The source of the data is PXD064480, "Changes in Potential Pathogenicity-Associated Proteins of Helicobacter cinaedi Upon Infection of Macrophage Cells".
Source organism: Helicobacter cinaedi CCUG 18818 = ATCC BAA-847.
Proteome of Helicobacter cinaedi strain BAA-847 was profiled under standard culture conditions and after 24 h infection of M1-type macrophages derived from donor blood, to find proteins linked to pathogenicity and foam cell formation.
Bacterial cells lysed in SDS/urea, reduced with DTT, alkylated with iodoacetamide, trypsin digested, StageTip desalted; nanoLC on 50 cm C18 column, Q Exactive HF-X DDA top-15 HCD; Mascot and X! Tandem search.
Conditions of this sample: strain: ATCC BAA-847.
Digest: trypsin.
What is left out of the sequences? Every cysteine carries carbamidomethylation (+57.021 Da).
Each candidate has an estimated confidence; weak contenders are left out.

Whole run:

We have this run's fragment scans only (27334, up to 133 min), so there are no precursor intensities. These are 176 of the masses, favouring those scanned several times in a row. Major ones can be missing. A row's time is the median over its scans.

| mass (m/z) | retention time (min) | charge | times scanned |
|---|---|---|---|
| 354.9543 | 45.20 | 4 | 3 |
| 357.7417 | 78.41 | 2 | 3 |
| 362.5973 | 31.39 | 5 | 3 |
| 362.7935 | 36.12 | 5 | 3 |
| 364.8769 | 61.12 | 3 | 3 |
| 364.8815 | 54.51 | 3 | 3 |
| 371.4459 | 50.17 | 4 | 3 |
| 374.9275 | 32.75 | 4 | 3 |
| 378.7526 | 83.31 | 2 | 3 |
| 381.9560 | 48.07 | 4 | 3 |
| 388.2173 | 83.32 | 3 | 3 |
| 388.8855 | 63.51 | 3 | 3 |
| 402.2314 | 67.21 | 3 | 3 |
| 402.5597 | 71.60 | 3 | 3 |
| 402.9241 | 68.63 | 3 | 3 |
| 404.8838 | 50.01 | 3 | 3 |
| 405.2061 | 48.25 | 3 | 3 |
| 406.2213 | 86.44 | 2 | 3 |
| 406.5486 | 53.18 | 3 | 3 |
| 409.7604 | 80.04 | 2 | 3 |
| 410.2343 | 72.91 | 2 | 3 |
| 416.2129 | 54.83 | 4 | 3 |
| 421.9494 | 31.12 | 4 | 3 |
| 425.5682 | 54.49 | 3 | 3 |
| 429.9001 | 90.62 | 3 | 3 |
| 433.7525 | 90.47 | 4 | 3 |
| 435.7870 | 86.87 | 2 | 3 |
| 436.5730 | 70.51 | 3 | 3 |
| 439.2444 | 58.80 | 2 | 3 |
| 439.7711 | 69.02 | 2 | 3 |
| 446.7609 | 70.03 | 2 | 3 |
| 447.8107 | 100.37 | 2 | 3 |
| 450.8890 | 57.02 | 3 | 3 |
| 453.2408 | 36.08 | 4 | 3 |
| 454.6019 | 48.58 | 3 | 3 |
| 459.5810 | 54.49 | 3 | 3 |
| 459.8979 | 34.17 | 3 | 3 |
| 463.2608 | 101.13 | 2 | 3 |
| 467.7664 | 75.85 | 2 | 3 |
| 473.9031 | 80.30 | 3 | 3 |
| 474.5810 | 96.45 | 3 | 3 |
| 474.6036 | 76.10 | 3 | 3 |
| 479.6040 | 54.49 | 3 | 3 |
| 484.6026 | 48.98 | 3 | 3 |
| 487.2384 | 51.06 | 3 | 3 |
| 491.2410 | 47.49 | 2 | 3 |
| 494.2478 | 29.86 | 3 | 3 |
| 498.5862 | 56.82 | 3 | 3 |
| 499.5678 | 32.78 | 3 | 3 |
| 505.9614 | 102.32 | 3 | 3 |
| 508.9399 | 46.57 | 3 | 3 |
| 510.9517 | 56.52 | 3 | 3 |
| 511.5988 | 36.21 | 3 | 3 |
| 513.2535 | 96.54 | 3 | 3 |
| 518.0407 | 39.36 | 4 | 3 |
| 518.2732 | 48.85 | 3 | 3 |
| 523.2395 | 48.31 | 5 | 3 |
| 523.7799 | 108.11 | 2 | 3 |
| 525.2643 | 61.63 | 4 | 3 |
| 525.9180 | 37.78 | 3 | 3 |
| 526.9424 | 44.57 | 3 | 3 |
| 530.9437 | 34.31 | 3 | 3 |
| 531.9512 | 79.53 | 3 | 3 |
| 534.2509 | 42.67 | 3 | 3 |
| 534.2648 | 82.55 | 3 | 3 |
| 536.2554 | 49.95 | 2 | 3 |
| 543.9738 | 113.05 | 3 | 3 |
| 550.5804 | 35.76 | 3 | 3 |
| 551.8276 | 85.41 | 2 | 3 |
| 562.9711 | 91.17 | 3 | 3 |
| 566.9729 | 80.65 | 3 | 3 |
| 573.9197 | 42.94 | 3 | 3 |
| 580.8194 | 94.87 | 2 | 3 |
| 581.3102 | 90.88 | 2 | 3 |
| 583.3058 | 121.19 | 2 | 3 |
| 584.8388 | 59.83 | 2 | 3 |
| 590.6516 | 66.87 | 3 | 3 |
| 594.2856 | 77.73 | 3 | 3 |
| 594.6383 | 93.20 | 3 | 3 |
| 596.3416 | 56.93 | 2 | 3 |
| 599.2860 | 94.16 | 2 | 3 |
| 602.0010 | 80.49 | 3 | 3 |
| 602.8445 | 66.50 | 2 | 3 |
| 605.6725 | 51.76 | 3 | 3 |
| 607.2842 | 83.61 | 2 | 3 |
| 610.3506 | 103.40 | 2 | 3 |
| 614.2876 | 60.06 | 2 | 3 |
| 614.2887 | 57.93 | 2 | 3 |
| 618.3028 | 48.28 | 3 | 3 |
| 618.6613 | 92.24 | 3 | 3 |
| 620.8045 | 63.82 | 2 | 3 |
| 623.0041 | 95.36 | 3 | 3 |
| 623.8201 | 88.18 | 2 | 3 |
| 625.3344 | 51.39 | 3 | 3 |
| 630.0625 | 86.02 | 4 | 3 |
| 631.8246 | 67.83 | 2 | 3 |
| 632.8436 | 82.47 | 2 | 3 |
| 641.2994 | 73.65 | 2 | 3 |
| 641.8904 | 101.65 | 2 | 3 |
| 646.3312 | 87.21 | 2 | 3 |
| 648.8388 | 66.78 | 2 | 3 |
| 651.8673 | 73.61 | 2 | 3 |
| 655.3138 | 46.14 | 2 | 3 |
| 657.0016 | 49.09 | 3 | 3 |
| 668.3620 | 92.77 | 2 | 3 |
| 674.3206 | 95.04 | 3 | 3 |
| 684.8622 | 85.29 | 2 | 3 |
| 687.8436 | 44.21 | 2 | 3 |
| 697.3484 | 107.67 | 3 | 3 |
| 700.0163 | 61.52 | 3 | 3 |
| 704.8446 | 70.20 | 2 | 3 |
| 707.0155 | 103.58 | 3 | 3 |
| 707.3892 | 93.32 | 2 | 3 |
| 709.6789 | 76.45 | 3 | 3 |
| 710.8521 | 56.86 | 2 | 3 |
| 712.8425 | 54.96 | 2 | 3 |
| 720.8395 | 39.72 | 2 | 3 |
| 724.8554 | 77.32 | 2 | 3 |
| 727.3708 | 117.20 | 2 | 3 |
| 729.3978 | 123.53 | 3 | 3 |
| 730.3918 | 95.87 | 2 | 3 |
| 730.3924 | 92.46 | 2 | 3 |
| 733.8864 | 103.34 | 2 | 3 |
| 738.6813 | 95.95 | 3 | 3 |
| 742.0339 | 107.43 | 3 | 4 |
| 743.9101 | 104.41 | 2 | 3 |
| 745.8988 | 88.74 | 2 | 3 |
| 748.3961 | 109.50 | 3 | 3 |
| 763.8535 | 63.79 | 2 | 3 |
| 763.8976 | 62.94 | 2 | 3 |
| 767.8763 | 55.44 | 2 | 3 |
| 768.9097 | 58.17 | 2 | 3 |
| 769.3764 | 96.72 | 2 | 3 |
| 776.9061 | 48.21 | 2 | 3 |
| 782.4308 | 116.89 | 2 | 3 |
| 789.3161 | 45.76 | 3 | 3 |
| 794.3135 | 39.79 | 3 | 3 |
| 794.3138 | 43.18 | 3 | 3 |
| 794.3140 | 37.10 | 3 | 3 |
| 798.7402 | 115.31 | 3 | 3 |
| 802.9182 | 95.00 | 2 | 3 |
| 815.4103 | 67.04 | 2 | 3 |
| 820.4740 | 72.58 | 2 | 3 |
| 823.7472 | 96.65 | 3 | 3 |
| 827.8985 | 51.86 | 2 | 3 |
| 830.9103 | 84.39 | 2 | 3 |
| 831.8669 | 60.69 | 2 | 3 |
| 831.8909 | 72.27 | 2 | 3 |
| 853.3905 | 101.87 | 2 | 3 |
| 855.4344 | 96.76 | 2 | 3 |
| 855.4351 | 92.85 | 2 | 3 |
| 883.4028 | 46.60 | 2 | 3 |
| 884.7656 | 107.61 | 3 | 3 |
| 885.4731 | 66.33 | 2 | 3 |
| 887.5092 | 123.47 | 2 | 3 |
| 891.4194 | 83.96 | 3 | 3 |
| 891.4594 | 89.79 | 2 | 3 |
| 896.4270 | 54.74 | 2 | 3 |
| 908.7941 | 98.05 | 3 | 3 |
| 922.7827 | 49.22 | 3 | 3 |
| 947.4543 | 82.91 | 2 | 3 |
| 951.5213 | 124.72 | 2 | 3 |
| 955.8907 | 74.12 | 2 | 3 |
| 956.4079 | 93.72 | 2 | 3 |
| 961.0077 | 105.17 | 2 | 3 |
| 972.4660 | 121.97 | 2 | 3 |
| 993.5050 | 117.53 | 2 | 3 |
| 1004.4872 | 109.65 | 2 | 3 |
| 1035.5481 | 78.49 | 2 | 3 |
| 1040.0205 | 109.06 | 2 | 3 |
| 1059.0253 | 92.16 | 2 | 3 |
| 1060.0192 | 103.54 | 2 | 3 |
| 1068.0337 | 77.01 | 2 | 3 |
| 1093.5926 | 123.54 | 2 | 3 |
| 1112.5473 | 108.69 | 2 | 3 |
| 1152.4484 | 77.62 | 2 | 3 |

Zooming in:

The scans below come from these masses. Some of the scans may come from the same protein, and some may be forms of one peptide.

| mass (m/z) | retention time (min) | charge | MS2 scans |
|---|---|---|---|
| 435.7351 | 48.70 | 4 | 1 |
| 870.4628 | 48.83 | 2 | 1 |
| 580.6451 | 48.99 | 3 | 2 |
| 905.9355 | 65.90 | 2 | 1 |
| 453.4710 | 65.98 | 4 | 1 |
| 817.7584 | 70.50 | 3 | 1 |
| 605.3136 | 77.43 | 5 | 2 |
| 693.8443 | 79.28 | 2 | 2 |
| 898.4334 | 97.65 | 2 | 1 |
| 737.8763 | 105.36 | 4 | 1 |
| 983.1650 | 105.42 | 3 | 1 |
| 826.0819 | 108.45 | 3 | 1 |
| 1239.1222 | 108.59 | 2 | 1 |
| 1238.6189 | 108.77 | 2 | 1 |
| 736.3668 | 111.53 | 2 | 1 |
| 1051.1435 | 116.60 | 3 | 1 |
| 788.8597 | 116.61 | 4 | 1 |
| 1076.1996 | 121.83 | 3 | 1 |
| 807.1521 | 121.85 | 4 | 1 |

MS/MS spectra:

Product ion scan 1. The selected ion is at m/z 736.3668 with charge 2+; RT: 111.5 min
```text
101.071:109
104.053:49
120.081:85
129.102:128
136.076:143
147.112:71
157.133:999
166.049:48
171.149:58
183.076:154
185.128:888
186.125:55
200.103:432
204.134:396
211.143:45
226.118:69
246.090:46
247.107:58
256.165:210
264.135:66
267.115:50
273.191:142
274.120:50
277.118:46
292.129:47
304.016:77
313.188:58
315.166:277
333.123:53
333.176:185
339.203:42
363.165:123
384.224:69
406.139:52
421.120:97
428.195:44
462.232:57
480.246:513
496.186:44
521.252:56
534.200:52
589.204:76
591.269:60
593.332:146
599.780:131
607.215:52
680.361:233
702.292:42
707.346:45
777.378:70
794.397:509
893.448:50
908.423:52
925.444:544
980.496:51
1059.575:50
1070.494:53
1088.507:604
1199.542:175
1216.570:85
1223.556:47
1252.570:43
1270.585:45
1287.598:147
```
Peak annotations: y1 = 147.112 | y2 = 204.134 | y3 = 333.176 | y4 = 480.246 | y5 = 593.332 | y6 = 680.361 | y7 = 794.397 | y8 = 925.444 | y9 = 1088.507 | y10 = 1216.570 | y11 = 1287.598 | b2 = 185.128 | b3 = 256.165 | b4 = 384.224 | y1-H2O = 129.102 | y2-H2O = 186.125 | y3-H2O = 315.166 | y4-H2O = 462.232 | y7-NH3 = 777.378 | y8-NH3 = 908.423 | y9-H2O = 1070.494 | y10-NH3 = 1199.542 | y10-H2O(2+) = 599.780 | y11-NH3 = 1270.585 | a2 = 157.133 | int(AQ) = 200.103 | int(MN) = 246.090 | int(QY-CO) = 264.135 | int(FE) = 277.118 | int(QY) = 292.129 | int(LAQ) = 313.188 | int(MNS) = 333.123 | int(AQY) = 363.165 | int(YMNS) = 496.186 | immonium Q = 101.071 | immonium M = 104.053 | immonium F = 120.081 | immonium Y = 136.076
What it could be: {"ALAQYMNSLFEGK": "very high"}
Probably co-isolated: MECLIPQLNESVSSVSCVR (3+, m/z 736.69): b3 = 421.120 | y4 = 521.252 | y6 = 707.346 | y8 = 893.448

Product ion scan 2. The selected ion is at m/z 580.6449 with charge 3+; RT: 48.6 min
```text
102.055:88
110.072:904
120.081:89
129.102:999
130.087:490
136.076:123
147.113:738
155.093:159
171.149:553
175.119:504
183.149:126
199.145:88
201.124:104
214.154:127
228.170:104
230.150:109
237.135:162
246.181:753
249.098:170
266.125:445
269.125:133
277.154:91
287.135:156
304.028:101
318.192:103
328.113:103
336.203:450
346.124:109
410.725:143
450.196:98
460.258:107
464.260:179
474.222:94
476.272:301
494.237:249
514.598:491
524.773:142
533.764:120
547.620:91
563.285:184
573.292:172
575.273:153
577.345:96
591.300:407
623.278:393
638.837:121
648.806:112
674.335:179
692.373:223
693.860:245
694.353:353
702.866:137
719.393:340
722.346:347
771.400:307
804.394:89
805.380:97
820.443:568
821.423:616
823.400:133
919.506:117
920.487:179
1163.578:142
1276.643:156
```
Peak annotations: y1 = 147.113 | y2 = 246.181 | y4 = 476.272 | y5 = 591.300 | y6 = 719.393 | y7 = 820.443 | y7(2+) = 410.725 | y8 = 919.506 | y8(2+) = 460.258 | y10 = 1163.578 | y11(2+) = 638.837 | y12(2+) = 702.866 | y13(2+) = 771.400 | y13(3+) = 514.598 | y14(3+) = 547.620 | b2 = 199.145 | b3 = 336.203 | b4 = 464.260 | b5 = 577.345 | b6 = 692.373 | b7 = 821.423 | b8 = 920.487 | y1-H2O = 129.102 | y1-NH3 = 130.087 | y2-H2O = 228.170 | y5-H2O = 573.292 | y12-H2O(2+) = 693.860 | y12-NH3(2+) = 694.353 | b3-H2O = 318.192 | b7-NH3 = 804.394 | a2 = 171.149 | int(VT) = 201.124 | int(TK) = 230.150 | int(VH) = 237.135 | int(HQ) = 266.125 | int(DTE-H2O) = 328.113 | int(DTE) = 346.124 | int(KDTE) = 474.222 | int(HQLD) = 494.237 | immonium E = 102.055 | immonium H = 110.072
What it could be: {"VVHQLDEVTKDTEVK": "very high"}

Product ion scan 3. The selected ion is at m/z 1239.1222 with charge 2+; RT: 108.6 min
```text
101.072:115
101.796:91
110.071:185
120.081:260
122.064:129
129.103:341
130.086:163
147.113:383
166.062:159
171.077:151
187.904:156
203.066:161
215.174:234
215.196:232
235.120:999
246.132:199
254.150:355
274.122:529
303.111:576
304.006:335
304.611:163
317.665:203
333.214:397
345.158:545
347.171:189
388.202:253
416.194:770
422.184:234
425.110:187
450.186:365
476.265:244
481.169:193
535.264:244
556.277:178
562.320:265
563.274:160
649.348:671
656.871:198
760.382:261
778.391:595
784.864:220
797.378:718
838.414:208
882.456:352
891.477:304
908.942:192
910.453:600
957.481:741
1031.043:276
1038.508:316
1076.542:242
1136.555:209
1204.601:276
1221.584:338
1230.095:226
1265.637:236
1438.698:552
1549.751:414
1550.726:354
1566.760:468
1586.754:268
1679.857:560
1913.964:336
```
Peak annotations: y1 = 147.113 | y3 = 333.214 | y5 = 562.320 | y6 = 649.348 | y7 = 778.391 | y8 = 891.477 | y10 = 1076.542 | y11 = 1204.601 | y13 = 1438.698 | y14 = 1566.760 | y15 = 1679.857 | y17 = 1913.964 | y17(2+) = 957.481 | y18(2+) = 1031.043 | b2 = 274.122 | b3 = 345.158 | b4 = 416.194 | b5 = 563.274 | b7 = 797.378 | b8 = 910.453 | b9 = 1038.508 | y1-H2O = 129.103 | y1-NH3 = 130.086 | y7-H2O = 760.382 | y14-NH3 = 1549.751 | b14-NH3(2+) = 784.864 | a4 = 388.202 | a5 = 535.264 | a8 = 882.456 | parent-NH3(2+) = 1230.095 | int(PH) = 235.120 | int(CAA) = 303.111 | immonium Q = 101.072 | immonium H = 110.071 | immonium F = 120.081
What it could be: {"LCAAFPHIQSFQNALESTQSVK with an M+1 precursor": "very high"}

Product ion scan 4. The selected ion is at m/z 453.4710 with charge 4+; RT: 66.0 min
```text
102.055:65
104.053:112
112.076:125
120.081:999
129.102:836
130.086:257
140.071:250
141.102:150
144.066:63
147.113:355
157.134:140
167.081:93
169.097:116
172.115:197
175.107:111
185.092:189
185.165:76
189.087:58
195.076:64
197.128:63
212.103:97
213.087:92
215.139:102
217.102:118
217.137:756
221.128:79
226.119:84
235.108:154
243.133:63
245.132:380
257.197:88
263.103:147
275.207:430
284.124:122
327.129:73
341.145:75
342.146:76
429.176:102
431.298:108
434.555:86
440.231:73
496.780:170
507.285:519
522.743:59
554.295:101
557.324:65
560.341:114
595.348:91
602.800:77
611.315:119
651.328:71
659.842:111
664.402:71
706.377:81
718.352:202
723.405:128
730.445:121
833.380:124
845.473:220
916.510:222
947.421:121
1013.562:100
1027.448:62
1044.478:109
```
Peak annotations: y1 = 147.113 | y2 = 275.207 | y8(2+) = 496.780 | y9(2+) = 554.295 | y10(2+) = 611.315 | y11(2+) = 659.842 | y11(3+) = 440.231 | y1-H2O = 129.102 | y1-NH3 = 130.086 | y2-H2O = 257.197 | y10-NH3(2+) = 602.800 | y11-NH3(2+) = 651.328 | b2-H2O = 213.087 | a1 = 102.055 | int(DPN) = 327.129 | immonium F = 120.081
What it could be: {"ETFDPNDFRVEADKK": "very high"}
Probably co-isolated: MLVPADGIEGVKK (3+, m/z 452.92): b2 = 245.132 | y4 = 431.298 | y5 = 560.341 | y7 = 730.445 | y8 = 845.473 | y9 = 916.510 | y10 = 1013.562

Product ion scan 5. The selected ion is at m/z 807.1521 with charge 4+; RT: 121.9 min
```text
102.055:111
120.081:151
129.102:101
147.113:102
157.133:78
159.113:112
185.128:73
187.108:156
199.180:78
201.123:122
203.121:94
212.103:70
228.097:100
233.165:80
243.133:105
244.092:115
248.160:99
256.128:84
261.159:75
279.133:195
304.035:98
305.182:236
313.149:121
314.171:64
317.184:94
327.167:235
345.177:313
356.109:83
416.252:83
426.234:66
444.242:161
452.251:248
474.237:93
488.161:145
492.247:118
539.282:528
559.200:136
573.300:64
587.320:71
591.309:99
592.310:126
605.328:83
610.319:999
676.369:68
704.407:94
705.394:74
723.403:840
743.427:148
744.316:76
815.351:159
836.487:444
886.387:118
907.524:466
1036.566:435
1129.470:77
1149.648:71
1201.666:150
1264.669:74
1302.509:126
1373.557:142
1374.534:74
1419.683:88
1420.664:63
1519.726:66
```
Peak annotations: y1 = 147.113 | y2 = 248.160 | y3 = 305.182 | y4 = 452.251 | y5 = 539.282 | y6 = 610.319 | y7 = 723.403 | y8 = 836.487 | y9 = 907.524 | y10 = 1036.566 | y11 = 1149.648 | y12 = 1264.669 | b2 = 187.108 | b4 = 345.177 | b5 = 444.242 | b6 = 591.309 | b14 = 1419.683 | y1-H2O = 129.102 | y6-H2O = 592.310 | y7-H2O = 705.394 | b3-H2O = 256.128 | b4-H2O = 327.167 | b5-H2O = 426.234 | b6-H2O = 573.300 | a2 = 159.113 | a4 = 317.184 | a5 = 416.252 | int(IA-CO) = 157.133 | int(IA) = 185.128 | int(FI-CO) = 233.165 | int(IE) = 243.133 | int(NE) = 244.092 | int(FI) = 261.159 | int(IEA) = 314.171 | int(NEED) = 488.161 | immonium E = 102.055 | immonium F = 120.081
What it could be: {"VSSAVFIAGDNKDDVANEEDIEALIASFGTK": "very high"}

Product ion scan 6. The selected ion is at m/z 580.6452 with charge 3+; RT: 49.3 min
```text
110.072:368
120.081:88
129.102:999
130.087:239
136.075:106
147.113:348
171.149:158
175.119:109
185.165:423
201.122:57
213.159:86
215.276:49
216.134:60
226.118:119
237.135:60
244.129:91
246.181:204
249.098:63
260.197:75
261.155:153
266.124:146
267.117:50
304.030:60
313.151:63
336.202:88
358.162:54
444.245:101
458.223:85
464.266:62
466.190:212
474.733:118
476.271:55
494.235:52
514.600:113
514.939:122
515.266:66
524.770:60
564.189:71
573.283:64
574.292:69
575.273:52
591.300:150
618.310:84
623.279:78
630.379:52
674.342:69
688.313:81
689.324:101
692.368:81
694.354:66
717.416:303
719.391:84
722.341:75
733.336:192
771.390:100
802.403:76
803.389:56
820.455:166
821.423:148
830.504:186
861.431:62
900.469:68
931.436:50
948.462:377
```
Same precursor as scan 2. Shared peaks include scan 2's y1, y2, y4, y5, y6, y7, y13(2+) and y13(3+).
Peak annotations: y1 = 147.113 | y2 = 246.181 | y4 = 476.271 | y5 = 591.300 | y6 = 719.391 | y7 = 820.455 | y9(2+) = 524.770 | y13(2+) = 771.390 | y13(3+) = 514.600 | b3 = 336.202 | b4 = 464.266 | b6 = 692.368 | b7 = 821.423 | y1-H2O = 129.102 | y1-NH3 = 130.087 | y5-H2O = 573.283 | y12-NH3(2+) = 694.354 | b7-H2O = 803.389 | b12-H2O(2+) = 674.342 | a2 = 171.149 | int(LDE) = 358.162 | int(VTKD) = 444.245 | int(HQLD) = 494.235 | immonium H = 110.072 | y13(3+) 13C = 514.939
What it could be: {"VVHQLDEVTKDTEVK": "very high"}

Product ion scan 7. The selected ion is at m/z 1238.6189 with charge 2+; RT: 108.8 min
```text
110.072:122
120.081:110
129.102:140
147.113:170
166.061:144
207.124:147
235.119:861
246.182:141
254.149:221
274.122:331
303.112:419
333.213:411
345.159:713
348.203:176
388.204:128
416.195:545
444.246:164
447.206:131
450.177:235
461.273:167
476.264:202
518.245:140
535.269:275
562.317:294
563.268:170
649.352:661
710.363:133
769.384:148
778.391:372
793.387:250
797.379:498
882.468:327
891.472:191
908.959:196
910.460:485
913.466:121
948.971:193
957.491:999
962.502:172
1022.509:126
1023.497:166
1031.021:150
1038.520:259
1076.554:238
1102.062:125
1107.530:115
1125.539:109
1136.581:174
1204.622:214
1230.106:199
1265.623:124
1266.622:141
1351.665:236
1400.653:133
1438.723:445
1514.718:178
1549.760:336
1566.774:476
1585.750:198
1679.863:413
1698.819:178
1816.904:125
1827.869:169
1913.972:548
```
Peak annotations: y1 = 147.113 | y2 = 246.182 | y3 = 333.213 | y4 = 461.273 | y5 = 562.317 | y6 = 649.352 | y7 = 778.391 | y8 = 891.472 | y9 = 962.502 | y10 = 1076.554 | y11 = 1204.622 | y12 = 1351.665 | y13 = 1438.723 | y14 = 1566.774 | y15 = 1679.863 | y16 = 1816.904 | y16(2+) = 908.959 | y17 = 1913.972 | y17(2+) = 957.491 | y18(2+) = 1031.021 | y20(2+) = 1102.062 | b2 = 274.122 | b3 = 345.159 | b4 = 416.195 | b5 = 563.268 | b7 = 797.379 | b8 = 910.460 | b9 = 1038.520 | b10 = 1125.539 | b12 = 1400.653 | b13 = 1514.718 | b14 = 1585.750 | b14(2+) = 793.387 | b15 = 1698.819 | b16 = 1827.869 | y1-H2O = 129.102 | y4-NH3 = 444.246 | y14-NH3 = 1549.760 | y18-NH3(2+) = 1022.509 | b10-H2O = 1107.530 | b17-H2O(2+) = 948.971 | a5 = 535.269 | a7 = 769.384 | a8 = 882.468 | parent-NH3(2+) = 1230.106 | int(PH-CO) = 207.124 | int(PH) = 235.119 | int(CAA) = 303.112 | int(PHI) = 348.203 | int(CAAF) = 450.177 | int(PHIQ) = 476.264 | int(PHIQSF) = 710.363 | immonium H = 110.072 | immonium F = 120.081
What it could be: {"LCAAFPHIQSFQNALESTQSVK": "very high"}

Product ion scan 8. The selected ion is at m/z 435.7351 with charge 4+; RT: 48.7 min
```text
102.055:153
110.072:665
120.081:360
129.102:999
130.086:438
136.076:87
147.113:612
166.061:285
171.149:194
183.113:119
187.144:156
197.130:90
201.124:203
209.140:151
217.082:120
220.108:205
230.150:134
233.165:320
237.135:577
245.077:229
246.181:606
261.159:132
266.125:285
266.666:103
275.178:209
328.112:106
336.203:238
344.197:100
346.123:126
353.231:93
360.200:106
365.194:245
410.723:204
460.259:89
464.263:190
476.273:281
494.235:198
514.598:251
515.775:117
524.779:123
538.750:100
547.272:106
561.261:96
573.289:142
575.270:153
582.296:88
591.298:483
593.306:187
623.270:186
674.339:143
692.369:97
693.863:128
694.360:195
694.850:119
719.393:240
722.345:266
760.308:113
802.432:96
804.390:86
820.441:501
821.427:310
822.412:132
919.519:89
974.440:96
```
Same neutral mass as scan 2, in a different charge state and at about the same time. The peaks in common include scan 2's y2, y4, y5, y6, y7, y7(2+), y8(2+) and y13(3+).
Peak annotations: y1 = 147.113 | y2 = 246.181 | y4 = 476.273 | y5 = 591.298 | y6 = 719.393 | y6(2+) = 360.200 | y7 = 820.441 | y7(2+) = 410.723 | y8(2+) = 460.259 | y9(2+) = 524.779 | y10(2+) = 582.296 | y13(3+) = 514.598 | b3 = 336.203 | b4 = 464.263 | b6 = 692.369 | y1-H2O = 129.102 | y1-NH3 = 130.086 | y5-H2O = 573.289 | y7-H2O = 802.432 | y9-H2O(2+) = 515.775 | y12-H2O(2+) = 693.863 | b7-NH3 = 804.390 | a2 = 171.149 | int(VT-H2O) = 183.113 | int(VT) = 201.124 | int(VH-CO) = 209.140 | int(DT) = 217.082 | int(TK) = 230.150 | int(VH) = 237.135 | int(DE) = 245.077 | int(HQ) = 266.125 | int(DTE-H2O) = 328.112 | int(DTE) = 346.123 | int(VHQ) = 365.194 | int(HQLD) = 494.235 | immonium E = 102.055 | immonium H = 110.072 | y12-H2O(2+) 13C = 694.360
What it could be: {"VVHQLDEVTKDTEVK": "very high"}

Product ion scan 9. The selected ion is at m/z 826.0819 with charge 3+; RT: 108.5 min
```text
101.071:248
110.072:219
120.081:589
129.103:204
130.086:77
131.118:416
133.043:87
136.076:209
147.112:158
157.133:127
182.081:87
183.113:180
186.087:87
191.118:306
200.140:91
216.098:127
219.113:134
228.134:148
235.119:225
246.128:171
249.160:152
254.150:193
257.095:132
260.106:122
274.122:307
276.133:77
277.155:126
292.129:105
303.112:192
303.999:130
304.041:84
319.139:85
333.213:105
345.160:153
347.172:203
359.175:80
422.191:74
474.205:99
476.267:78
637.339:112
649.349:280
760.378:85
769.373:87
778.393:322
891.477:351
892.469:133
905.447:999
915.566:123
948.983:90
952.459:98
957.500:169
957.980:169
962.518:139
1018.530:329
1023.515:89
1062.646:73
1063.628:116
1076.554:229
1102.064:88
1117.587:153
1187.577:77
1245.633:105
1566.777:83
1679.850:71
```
Same neutral mass as scan 7, in a different charge state and at about the same time. Shared peaks include scan 7's y7, y8, y9, y10, y14, y15, y17(2+) and y20(2+).
Peak annotations: y1 = 147.112 | y3 = 333.213 | y6 = 649.349 | y7 = 778.393 | y8 = 891.477 | y9 = 962.518 | y10 = 1076.554 | y14 = 1566.777 | y15 = 1679.850 | y17(2+) = 957.500 | y20(2+) = 1102.064 | b2 = 274.122 | b3 = 345.160 | b17(2+) = 957.980 | y1-H2O = 129.103 | y1-NH3 = 130.086 | y7-H2O = 760.378 | y11-NH3 = 1187.577 | y17-NH3(2+) = 948.983 | b16-H2O(2+) = 905.447 | a2 = 246.128 | int(NA) = 186.087 | int(AF-CO) = 191.118 | int(QS) = 216.098 | int(AF) = 219.113 | int(PH) = 235.119 | int(FQ) = 276.133 | int(CAA) = 303.112 | immonium Q = 101.071 | immonium H = 110.072 | immonium F = 120.081 | immonium C(cam) = 133.043
What it could be: {"LCAAFPHIQSFQNALESTQSVK": "very high"}

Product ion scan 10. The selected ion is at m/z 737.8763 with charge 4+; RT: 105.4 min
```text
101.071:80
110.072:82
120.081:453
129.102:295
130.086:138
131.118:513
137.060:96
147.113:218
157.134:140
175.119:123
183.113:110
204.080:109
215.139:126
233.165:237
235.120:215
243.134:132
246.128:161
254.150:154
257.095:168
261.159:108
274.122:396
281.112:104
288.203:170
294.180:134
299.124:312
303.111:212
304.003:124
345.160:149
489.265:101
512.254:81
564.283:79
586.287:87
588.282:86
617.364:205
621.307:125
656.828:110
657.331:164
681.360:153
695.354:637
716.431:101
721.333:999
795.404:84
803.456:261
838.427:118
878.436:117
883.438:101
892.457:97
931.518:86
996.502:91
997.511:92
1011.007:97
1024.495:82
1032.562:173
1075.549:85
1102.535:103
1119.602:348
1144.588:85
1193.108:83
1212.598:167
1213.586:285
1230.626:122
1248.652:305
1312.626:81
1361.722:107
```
Peak annotations: y1 = 147.113 | y4 = 489.265 | y5 = 617.364 | y6 = 716.431 | y7 = 803.456 | y8 = 931.518 | y9 = 1032.562 | y10 = 1119.602 | y11 = 1248.652 | y12 = 1361.722 | y12(2+) = 681.360 | y19(2+) = 1075.549 | y21(3+) = 795.404 | b2 = 274.122 | b3 = 345.160 | y1-H2O = 129.102 | y1-NH3 = 130.086 | y11-H2O = 1230.626 | b8-H2O = 892.457 | a2 = 246.128 | int(CAA) = 303.111 | immonium Q = 101.071 | immonium H = 110.072 | immonium F = 120.081
What it could be: {"LCAAFPHIQSFQNALESTQSVKDNIK with an M+2 precursor": "high", "LCAAFPHIQSFQN[Deamidated]ALESTQSVKDNIK with an M+1 precursor": "very low"}

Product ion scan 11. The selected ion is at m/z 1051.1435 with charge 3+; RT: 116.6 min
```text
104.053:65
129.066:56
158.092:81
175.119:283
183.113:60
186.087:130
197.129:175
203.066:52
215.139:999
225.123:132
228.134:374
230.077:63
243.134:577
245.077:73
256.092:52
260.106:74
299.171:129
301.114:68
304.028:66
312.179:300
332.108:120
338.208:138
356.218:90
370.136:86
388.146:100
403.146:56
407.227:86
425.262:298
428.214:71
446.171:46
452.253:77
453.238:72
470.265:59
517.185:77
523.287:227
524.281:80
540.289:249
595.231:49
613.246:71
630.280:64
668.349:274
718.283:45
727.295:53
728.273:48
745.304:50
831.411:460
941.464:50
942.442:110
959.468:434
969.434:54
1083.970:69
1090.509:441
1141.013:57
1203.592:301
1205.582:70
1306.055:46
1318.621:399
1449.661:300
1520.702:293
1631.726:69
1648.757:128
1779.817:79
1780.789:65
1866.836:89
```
Peak annotations: y1 = 175.119 | y2 = 312.179 | y3 = 425.262 | y4 = 540.289 | y5 = 668.349 | y6 = 831.411 | y7 = 959.468 | y8 = 1090.509 | y9 = 1203.592 | y10 = 1318.621 | y11 = 1449.661 | y12 = 1520.702 | y13 = 1648.757 | y15 = 1866.836 | y16(2+) = 969.434 | y18(2+) = 1083.970 | y22(2+) = 1306.055 | b2 = 243.134 | b3 = 356.218 | b4 = 470.265 | b15 = 1631.726 | y1-NH3 = 158.092 | y7-H2O = 941.464 | y7-NH3 = 942.442 | b2-H2O = 225.123 | b3-H2O = 338.208 | b4-H2O = 452.253 | b4-NH3 = 453.238 | b5-H2O = 523.287 | a2 = 215.139 | int(NA) = 186.087 | int(SD) = 203.066 | int(LN) = 228.134 | int(ND) = 230.077 | int(DE) = 245.077 | int(MQ) = 260.106 | int(LNA) = 299.171 | int(NDA) = 301.114 | int(SDE) = 332.108 | int(NASD) = 388.146 | int(ASDE) = 403.146 | int(QAMD) = 446.171 | immonium M = 104.053
What it could be: {"EILNASDEINDASMQAMDLMQYQDIHR": "very high"}

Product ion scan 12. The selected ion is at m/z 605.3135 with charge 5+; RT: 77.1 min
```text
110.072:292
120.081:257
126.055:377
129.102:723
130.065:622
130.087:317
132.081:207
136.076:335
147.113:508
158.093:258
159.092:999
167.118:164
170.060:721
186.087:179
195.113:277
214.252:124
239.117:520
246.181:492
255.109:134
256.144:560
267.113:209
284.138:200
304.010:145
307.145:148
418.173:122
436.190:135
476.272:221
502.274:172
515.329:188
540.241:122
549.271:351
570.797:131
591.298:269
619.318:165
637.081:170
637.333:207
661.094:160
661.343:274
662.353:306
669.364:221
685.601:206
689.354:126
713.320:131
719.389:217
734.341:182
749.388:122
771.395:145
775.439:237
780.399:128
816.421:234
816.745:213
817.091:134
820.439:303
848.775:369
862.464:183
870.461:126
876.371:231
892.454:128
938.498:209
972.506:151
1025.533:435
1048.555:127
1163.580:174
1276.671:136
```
Peak annotations: y1 = 147.113 | y2 = 246.181 | y4 = 476.272 | y5 = 591.298 | y6 = 719.389 | y7 = 820.439 | y9 = 1048.555 | y10 = 1163.580 | y11 = 1276.671 | y13(2+) = 771.395 | y15(2+) = 870.461 | y21(3+) = 816.421 | y22(3+) = 848.775 | b2 = 284.138 | y1-H2O = 129.102 | y1-NH3 = 130.087 | a2 = 256.144 | immonium H = 110.072 | immonium W = 159.092
What it could be: {"WPPPPPTEDHKVVHQLDEVTKDTEVK with an M+1 precursor": "very high"}

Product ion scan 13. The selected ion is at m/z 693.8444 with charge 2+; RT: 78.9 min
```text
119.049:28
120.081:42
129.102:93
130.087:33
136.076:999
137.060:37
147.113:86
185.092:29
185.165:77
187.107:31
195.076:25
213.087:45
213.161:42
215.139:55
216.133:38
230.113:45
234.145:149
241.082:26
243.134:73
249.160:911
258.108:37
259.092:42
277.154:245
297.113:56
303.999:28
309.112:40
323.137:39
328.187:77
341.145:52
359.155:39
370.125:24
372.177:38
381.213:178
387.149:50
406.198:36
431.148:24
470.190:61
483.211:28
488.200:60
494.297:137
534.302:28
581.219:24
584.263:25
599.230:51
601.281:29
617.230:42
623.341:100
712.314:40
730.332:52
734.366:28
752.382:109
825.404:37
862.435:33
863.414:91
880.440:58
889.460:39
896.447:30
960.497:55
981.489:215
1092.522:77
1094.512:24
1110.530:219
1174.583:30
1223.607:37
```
Peak annotations: y1 = 147.113 | y2 = 234.145 | y3 = 381.213 | y4 = 494.297 | y5 = 623.341 | y6 = 752.382 | y7 = 880.440 | y8 = 981.489 | y9 = 1110.530 | y10 = 1223.607 | b2 = 277.154 | b3 = 406.198 | y1-H2O = 129.102 | y1-NH3 = 130.087 | y2-H2O = 216.133 | y6-H2O = 734.366 | y7-H2O = 862.435 | y7-NH3 = 863.414 | y9-H2O = 1092.522 | a2 = 249.160 | int(LE-CO) = 215.139 | int(TQ) = 230.113 | int(EE-H2O) = 241.082 | int(LE) = 243.134 | int(QE) = 258.108 | int(EE) = 259.092 | int(ETQ-H2O) = 341.145 | int(ETQ) = 359.155 | int(EEL) = 372.177 | int(QEE) = 387.149 | int(ETQE) = 488.200 | immonium F = 120.081 | immonium Y = 136.076
What it could be: {"YLETQEELFSK": "very high"}

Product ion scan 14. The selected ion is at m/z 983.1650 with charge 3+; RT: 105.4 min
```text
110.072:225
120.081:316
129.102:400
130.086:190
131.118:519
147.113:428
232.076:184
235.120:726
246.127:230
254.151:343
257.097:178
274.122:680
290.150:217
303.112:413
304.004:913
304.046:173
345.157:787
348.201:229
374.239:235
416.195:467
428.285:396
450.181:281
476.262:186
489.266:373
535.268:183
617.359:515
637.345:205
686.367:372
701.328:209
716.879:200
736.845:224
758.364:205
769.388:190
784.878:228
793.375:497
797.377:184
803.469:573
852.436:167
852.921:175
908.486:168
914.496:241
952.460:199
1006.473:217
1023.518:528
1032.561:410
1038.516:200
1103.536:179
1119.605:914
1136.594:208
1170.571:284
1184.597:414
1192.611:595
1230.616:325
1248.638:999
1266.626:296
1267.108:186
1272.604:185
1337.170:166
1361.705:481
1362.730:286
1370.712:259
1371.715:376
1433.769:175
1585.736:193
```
Peak annotations: y1 = 147.113 | y3 = 374.239 | y4 = 489.266 | y5 = 617.359 | y7 = 803.469 | y9 = 1032.561 | y10 = 1119.605 | y11 = 1248.638 | y12 = 1361.705 | y13(2+) = 716.879 | y21(2+) = 1192.611 | y24(2+) = 1337.170 | b2 = 274.122 | b3 = 345.157 | b4 = 416.195 | b7 = 797.377 | b9 = 1038.516 | b11 = 1272.604 | b14 = 1585.736 | b14(2+) = 793.375 | y1-H2O = 129.102 | y1-NH3 = 130.086 | y8-NH3 = 914.496 | y11-H2O = 1230.616 | b14-NH3(2+) = 784.878 | a2 = 246.127 | int(CA) = 232.076 | int(PH) = 235.120 | int(AAF) = 290.150 | int(CAA) = 303.112 | int(PHI) = 348.201 | int(CAAF) = 450.181 | int(PHIQ) = 476.262 | immonium H = 110.072 | immonium F = 120.081
What it could be: {"LCAAFPHIQSFQNALESTQSVKDNIK with an M+1 precursor": "very high"}

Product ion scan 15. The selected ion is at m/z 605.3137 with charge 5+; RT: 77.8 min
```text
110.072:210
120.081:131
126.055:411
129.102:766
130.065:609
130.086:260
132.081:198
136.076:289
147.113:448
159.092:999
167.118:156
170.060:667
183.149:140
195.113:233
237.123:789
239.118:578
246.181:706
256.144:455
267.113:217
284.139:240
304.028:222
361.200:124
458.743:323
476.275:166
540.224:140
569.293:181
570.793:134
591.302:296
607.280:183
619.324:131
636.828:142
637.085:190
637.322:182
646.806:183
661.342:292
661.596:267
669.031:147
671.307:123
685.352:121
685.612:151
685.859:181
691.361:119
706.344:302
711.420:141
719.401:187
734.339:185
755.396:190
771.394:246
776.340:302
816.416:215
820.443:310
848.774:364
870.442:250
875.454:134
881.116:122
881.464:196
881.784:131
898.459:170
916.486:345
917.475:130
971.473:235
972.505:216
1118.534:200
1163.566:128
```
Peak annotations: y1 = 147.113 | y2 = 246.181 | y4 = 476.275 | y5 = 591.302 | y6 = 719.401 | y7 = 820.443 | y10 = 1163.566 | y13(2+) = 771.394 | y17(3+) = 669.031 | y21(3+) = 816.416 | y22(3+) = 848.774 | y23(3+) = 881.116 | b2 = 284.139 | b12(2+) = 691.361 | y1-H2O = 129.102 | y1-NH3 = 130.086 | b7-H2O = 755.396 | a2 = 256.144 | immonium H = 110.072 | immonium W = 159.092
What it could be: {"WPPPPPTEDHKVVHQLDEVTKDTEVK with an M+1 precursor": "very high"}

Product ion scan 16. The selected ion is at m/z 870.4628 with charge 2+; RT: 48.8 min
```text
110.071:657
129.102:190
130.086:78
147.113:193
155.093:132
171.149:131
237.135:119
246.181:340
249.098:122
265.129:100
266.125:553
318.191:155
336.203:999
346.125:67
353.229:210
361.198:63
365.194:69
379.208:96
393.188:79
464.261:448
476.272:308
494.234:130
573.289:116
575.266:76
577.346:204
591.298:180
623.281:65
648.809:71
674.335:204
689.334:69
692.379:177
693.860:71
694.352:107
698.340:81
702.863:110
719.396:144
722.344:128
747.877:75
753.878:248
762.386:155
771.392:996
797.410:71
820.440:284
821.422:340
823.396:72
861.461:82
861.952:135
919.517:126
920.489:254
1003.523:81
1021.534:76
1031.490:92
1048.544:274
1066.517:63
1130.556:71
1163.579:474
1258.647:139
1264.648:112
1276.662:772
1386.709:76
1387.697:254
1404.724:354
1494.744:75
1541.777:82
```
The same neutral mass as scan 8, in a different charge state and at about the same time. Recurring here: that scan's b4, b6, y1, y2, y4, y5, y6 and y7.
Peak annotations: y1 = 147.113 | y2 = 246.181 | y4 = 476.272 | y5 = 591.298 | y6 = 719.396 | y7 = 820.440 | y8 = 919.517 | y9 = 1048.544 | y10 = 1163.579 | y11 = 1276.662 | y12 = 1404.724 | y12(2+) = 702.863 | y13 = 1541.777 | y13(2+) = 771.392 | b3 = 336.203 | b4 = 464.261 | b5 = 577.346 | b6 = 692.379 | b7 = 821.422 | b8 = 920.489 | b9 = 1021.534 | b11 = 1264.648 | b13 = 1494.744 | b13(2+) = 747.877 | b14(2+) = 797.410 | y1-H2O = 129.102 | y1-NH3 = 130.086 | y5-H2O = 573.289 | y11-H2O = 1258.647 | y12-H2O = 1386.709 | y12-NH3 = 1387.697 | y12-H2O(2+) = 693.860 | y12-NH3(2+) = 694.352 | y13-H2O(2+) = 762.386 | b3-H2O = 318.191 | b9-H2O = 1003.523 | a2 = 171.149 | parent-H2O(2+) = 861.461 | parent-NH3(2+) = 861.952 | int(VH) = 237.135 | int(HQ) = 266.125 | int(DTE) = 346.125 | int(VHQ) = 365.194 | int(HQL) = 379.208 | int(HQLD) = 494.234 | immonium H = 110.071
What it could be: {"VVHQLDEVTKDTEVK": "very high"}

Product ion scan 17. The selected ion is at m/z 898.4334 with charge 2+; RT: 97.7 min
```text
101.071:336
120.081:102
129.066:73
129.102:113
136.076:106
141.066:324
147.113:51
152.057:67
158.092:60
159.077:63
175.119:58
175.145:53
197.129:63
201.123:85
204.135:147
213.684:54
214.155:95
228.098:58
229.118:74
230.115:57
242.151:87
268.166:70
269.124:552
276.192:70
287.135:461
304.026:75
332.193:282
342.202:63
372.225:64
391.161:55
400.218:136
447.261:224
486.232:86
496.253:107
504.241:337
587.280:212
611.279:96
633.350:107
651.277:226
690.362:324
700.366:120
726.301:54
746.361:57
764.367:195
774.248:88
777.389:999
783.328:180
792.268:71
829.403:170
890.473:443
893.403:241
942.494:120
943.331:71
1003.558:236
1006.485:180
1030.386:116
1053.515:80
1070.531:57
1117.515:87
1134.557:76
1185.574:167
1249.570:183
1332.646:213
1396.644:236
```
Peak annotations: y1 = 147.113 | y2 = 204.135 | y4 = 332.193 | y6 = 504.241 | y7 = 651.277 | y8 = 764.367 | y9 = 893.403 | y10 = 1006.485 | y11 = 1134.557 | y12 = 1249.570 | y13 = 1396.644 | b2 = 159.077 | b3 = 287.135 | b4 = 400.218 | y1-H2O = 129.102 | y6-H2O = 486.232 | y7-CH4SO = 587.280 | y8-CH4SO = 700.366 | y9-CH4SO = 829.403 | y10-CH4SO = 942.494 | y11-NH3 = 1117.515 | y12-CH4SO = 1185.574 | y13-CH4SO = 1332.646 | b2-H2O = 141.066 | b3-H2O = 269.124 | a4 = 372.225 | int(FDQ) = 391.161 | immonium Q = 101.071 | immonium F = 120.081
What it could be: {"GTQIFDQLEIM[Oxidation]GDGAGK": "very high"}

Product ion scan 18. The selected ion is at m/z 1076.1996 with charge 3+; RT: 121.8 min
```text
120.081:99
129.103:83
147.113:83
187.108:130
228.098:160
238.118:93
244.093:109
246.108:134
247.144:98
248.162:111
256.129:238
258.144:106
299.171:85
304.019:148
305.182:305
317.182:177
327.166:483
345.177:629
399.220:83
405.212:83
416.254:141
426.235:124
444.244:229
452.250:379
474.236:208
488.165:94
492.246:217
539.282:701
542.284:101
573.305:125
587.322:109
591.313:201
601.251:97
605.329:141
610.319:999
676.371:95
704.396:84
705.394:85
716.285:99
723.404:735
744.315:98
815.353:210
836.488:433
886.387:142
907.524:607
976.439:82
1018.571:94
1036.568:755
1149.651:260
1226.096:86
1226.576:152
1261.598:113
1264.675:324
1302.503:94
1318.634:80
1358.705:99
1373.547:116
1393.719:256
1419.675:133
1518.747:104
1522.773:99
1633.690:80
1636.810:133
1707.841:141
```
Peak annotations: y1 = 147.113 | y2 = 248.162 | y3 = 305.182 | y4 = 452.250 | y5 = 539.282 | y6 = 610.319 | y7 = 723.404 | y8 = 836.488 | y9 = 907.524 | y10 = 1036.568 | y11 = 1149.651 | y12 = 1264.675 | y13 = 1393.719 | y14 = 1522.773 | y15 = 1636.810 | y16 = 1707.841 | y24(2+) = 1261.598 | b2 = 187.108 | b4 = 345.177 | b5 = 444.244 | b6 = 591.313 | b7 = 704.396 | b14 = 1419.675 | b15 = 1518.747 | y1-H2O = 129.103 | y7-H2O = 705.394 | b3-H2O = 256.129 | b4-H2O = 327.166 | b5-H2O = 426.235 | b6-H2O = 573.305 | a4 = 317.182 | a5 = 416.254 | int(SSA-H2O) = 228.098 | int(NE) = 244.093 | int(SSA) = 246.108 | int(VF) = 247.144 | int(SAV) = 258.144 | int(SAVF) = 405.212 | int(NEED) = 488.165 | immonium F = 120.081
What it could be: {"VSSAVFIAGDNKDDVANEEDIEALIASFGTK with an M+1 precursor": "very high"}

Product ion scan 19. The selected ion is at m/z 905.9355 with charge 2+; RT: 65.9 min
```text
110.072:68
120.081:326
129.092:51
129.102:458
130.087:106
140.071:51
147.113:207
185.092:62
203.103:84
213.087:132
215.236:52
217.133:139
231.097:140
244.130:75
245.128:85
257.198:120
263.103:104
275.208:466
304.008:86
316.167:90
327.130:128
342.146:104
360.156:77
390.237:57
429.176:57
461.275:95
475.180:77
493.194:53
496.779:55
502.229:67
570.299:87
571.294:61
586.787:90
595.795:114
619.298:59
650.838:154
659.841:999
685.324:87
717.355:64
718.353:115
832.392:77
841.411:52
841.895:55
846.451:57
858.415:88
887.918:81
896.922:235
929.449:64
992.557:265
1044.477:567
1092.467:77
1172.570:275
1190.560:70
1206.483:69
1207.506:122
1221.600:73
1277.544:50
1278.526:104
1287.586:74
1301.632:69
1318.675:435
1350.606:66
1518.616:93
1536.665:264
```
The same neutral mass as scan 4, in a different charge state and at about the same time. The peaks in common include that scan's y1, y2, y8(2+) and y11(2+).
Peak annotations: y1 = 147.113 | y2 = 275.208 | y3 = 390.237 | y4 = 461.275 | y8 = 992.557 | y8(2+) = 496.779 | y11 = 1318.675 | y11(2+) = 659.841 | y12(2+) = 717.355 | y14(2+) = 841.411 | b2 = 231.097 | b4 = 493.194 | b11 = 1350.606 | b13 = 1536.665 | y1-H2O = 129.102 | y1-NH3 = 130.087 | y2-H2O = 257.198 | y11-NH3 = 1301.632 | y11-H2O(2+) = 650.838 | b2-H2O = 213.087 | b3-H2O = 360.156 | b4-H2O = 475.180 | a2 = 203.103 | parent-H2O(2+) = 896.922 | int(DK) = 244.130 | int(FD) = 263.103 | int(DPN) = 327.130 | immonium F = 120.081
What it could be: {"ETFDPNDFRVEADKK": "very high"}

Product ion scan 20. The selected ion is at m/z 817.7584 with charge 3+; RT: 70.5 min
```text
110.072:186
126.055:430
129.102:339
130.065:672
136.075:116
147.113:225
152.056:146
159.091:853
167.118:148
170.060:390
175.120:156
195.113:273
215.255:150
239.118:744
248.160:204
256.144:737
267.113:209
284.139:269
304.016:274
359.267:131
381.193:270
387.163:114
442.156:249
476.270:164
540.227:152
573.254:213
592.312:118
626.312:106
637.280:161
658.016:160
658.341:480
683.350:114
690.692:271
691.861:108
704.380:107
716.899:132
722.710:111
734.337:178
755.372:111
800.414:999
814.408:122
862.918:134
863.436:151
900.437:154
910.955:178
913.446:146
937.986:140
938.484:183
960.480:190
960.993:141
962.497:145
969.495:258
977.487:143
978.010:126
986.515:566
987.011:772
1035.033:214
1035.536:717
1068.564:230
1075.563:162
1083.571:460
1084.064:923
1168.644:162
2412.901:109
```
Peak annotations: y1 = 147.113 | y2 = 248.160 | y4 = 476.270 | y6 = 704.380 | y8 = 969.495 | y9 = 1068.564 | y12(2+) = 716.899 | y16(2+) = 937.986 | y17(2+) = 986.515 | y18(2+) = 1035.033 | y19(2+) = 1083.571 | y19(3+) = 722.710 | b2 = 284.139 | b3 = 381.193 | y1-H2O = 129.102 | y17-NH3(2+) = 978.010 | b14-H2O(2+) = 800.414 | a2 = 256.144 | int(PPTED) = 540.227 | int(PPPTED) = 637.280 | immonium H = 110.072 | immonium W = 159.091 | y16(2+) 13C = 938.484 | y17(2+) 13C = 987.011 | y18(2+) 13C = 1035.536 | y19(2+) 13C = 1084.064
What it could be: {"WPPPPPTEDHKVVHQLDEVTK with an M+2 precursor": "very high"}

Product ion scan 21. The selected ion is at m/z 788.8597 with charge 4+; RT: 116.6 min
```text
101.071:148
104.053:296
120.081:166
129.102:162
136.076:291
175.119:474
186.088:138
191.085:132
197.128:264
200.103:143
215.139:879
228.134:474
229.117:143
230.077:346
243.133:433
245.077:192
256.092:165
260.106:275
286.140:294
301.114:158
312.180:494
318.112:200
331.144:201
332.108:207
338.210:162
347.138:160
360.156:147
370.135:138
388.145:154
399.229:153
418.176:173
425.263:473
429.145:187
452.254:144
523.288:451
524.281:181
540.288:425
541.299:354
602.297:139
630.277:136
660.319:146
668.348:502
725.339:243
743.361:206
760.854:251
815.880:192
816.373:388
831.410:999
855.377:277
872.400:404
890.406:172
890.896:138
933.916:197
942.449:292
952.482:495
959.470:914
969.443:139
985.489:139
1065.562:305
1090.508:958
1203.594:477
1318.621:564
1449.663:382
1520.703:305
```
Peak annotations: y1 = 175.119 | y2 = 312.180 | y3 = 425.263 | y4 = 540.288 | y5 = 668.348 | y6 = 831.410 | y7 = 959.470 | y8 = 1090.508 | y9 = 1203.594 | y9(2+) = 602.297 | y10 = 1318.621 | y11 = 1449.663 | y11(2+) = 725.339 | y12 = 1520.703 | y12(2+) = 760.854 | y14(2+) = 890.406 | y15(2+) = 933.916 | y16(2+) = 969.443 | b2 = 243.133 | b5 = 541.299 | b7 = 743.361 | b8 = 872.400 | b9 = 985.489 | y7-NH3 = 942.449 | y13-H2O(2+) = 815.880 | y13-NH3(2+) = 816.373 | b3-H2O = 338.210 | b4-H2O = 452.254 | b5-H2O = 523.288 | b8-NH3 = 855.377 | a2 = 215.139 | int(NA) = 186.088 | int(QA) = 200.103 | int(LN) = 228.134 | int(DL) = 229.117 | int(ND) = 230.077 | int(DE) = 245.077 | int(MQ) = 260.106 | int(NDA) = 301.114 | int(AMD) = 318.112 | int(MQA) = 331.144 | int(SDE) = 332.108 | int(SMQ) = 347.138 | int(MDL) = 360.156 | int(NASD) = 388.145 | int(ASMQ) = 418.176 | immonium Q = 101.071 | immonium M = 104.053 | immonium Y = 136.076
What it could be: {"EILNASDEINDASMQAMDLMQYQDIHR with an M+1 precursor": "very high"}

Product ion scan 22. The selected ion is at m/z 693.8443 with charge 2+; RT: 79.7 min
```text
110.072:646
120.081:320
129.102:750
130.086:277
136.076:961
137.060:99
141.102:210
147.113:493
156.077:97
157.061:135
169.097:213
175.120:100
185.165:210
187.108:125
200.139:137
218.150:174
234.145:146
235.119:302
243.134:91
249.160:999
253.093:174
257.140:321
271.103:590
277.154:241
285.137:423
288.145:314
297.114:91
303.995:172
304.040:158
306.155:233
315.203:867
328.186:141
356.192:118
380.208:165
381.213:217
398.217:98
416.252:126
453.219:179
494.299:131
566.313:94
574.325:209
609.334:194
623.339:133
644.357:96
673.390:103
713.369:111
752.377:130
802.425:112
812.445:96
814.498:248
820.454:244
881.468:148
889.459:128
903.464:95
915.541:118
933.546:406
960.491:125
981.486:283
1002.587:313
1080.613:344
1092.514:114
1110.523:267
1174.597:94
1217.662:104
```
Same precursor as scan 13. The peaks in common include scan 13's y1, y2, y3, y4, y5, y6, y8 and y9.
Peak annotations: y1 = 147.113 | y2 = 234.145 | y3 = 381.213 | y4 = 494.299 | y5 = 623.339 | y6 = 752.377 | y8 = 981.486 | y9 = 1110.523 | b2 = 277.154 | y1-H2O = 129.102 | y1-NH3 = 130.086 | y9-H2O = 1092.514 | a2 = 249.160 | immonium F = 120.081 | immonium Y = 136.076
What it could be: {"YLETQEELFSK": "very high"}
Probably co-isolated: APHFLFVSATPAK (2+, m/z 693.38): b2 = 169.097 | y2 = 218.150 | b3 = 306.155 | y3 = 315.203 | y4 = 416.252 | y7 = 673.390 | b7 = 812.445 | y8 = 820.454 | y10 = 1080.613 | y11 = 1217.662

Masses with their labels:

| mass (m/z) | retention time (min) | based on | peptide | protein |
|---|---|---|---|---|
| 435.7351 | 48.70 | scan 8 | VVHQLDEVTKDTEVK | Chemotaxis protein (A0AAI8MHG5) |
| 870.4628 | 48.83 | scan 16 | VVHQLDEVTKDTEVK | Chemotaxis protein (A0AAI8MHG5) |
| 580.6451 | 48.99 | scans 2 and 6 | VVHQLDEVTKDTEVK | Chemotaxis protein (A0AAI8MHG5) |
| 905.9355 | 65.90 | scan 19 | ETFDPNDFRVEADKK | Chemotaxis protein (A0AAI8MHG5) |
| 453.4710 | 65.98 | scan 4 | ETFDPNDFRVEADKK | Chemotaxis protein (A0AAI8MHG5) |
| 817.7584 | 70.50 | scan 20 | WPPPPPTEDHKVVHQLDEVTK with an M+2 precursor | Chemotaxis protein (A0AAI8MHG5) |
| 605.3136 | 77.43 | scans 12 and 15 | WPPPPPTEDHKVVHQLDEVTKDTEVK with an M+1 precursor | Chemotaxis protein (A0AAI8MHG5) |
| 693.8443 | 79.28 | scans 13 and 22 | YLETQEELFSK | Chemotaxis protein (A0AAI8MHG5) |
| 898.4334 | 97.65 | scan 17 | GTQIFDQLEIM[Oxidation]GDGAGK | Chemotaxis protein (A0AAI8MHG5) |
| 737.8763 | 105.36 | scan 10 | LCAAFPHIQSFQNALESTQSVKDNIK with an M+2 precursor | Chemotaxis protein (A0AAI8MHG5) |
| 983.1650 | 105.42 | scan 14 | LCAAFPHIQSFQNALESTQSVKDNIK with an M+1 precursor | Chemotaxis protein (A0AAI8MHG5) |
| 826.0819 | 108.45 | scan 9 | LCAAFPHIQSFQNALESTQSVK | Chemotaxis protein (A0AAI8MHG5) |
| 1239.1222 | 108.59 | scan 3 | LCAAFPHIQSFQNALESTQSVK with an M+1 precursor | Chemotaxis protein (A0AAI8MHG5) |
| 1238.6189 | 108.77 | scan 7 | LCAAFPHIQSFQNALESTQSVK | Chemotaxis protein (A0AAI8MHG5) |
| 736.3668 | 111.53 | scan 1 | ALAQYMNSLFEGK | Chemotaxis protein (A0AAI8MHG5) |
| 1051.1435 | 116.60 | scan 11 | EILNASDEINDASMQAMDLMQYQDIHR | Chemotaxis protein (A0AAI8MHG5) |
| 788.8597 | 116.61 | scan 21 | EILNASDEINDASMQAMDLMQYQDIHR with an M+1 precursor | Chemotaxis protein (A0AAI8MHG5) |
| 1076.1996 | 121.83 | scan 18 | VSSAVFIAGDNKDDVANEEDIEALIASFGTK with an M+1 precursor | Chemotaxis protein (A0AAI8MHG5) |
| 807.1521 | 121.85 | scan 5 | VSSAVFIAGDNKDDVANEEDIEALIASFGTK | Chemotaxis protein (A0AAI8MHG5) |

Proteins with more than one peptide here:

- Scans 1, 2, 3, 4, 5, 6, 7, 8, 9, 10, 11, 12, 13, 14, 15, 16, 17, 18, 19, 20, 21 and 22: 11 peptides of Chemotaxis protein (HCBAA847_0297, A0AAI8MHG5). These scans cover residues 32-89, 100-163, 175-187 and 194-224 of its 224 residues.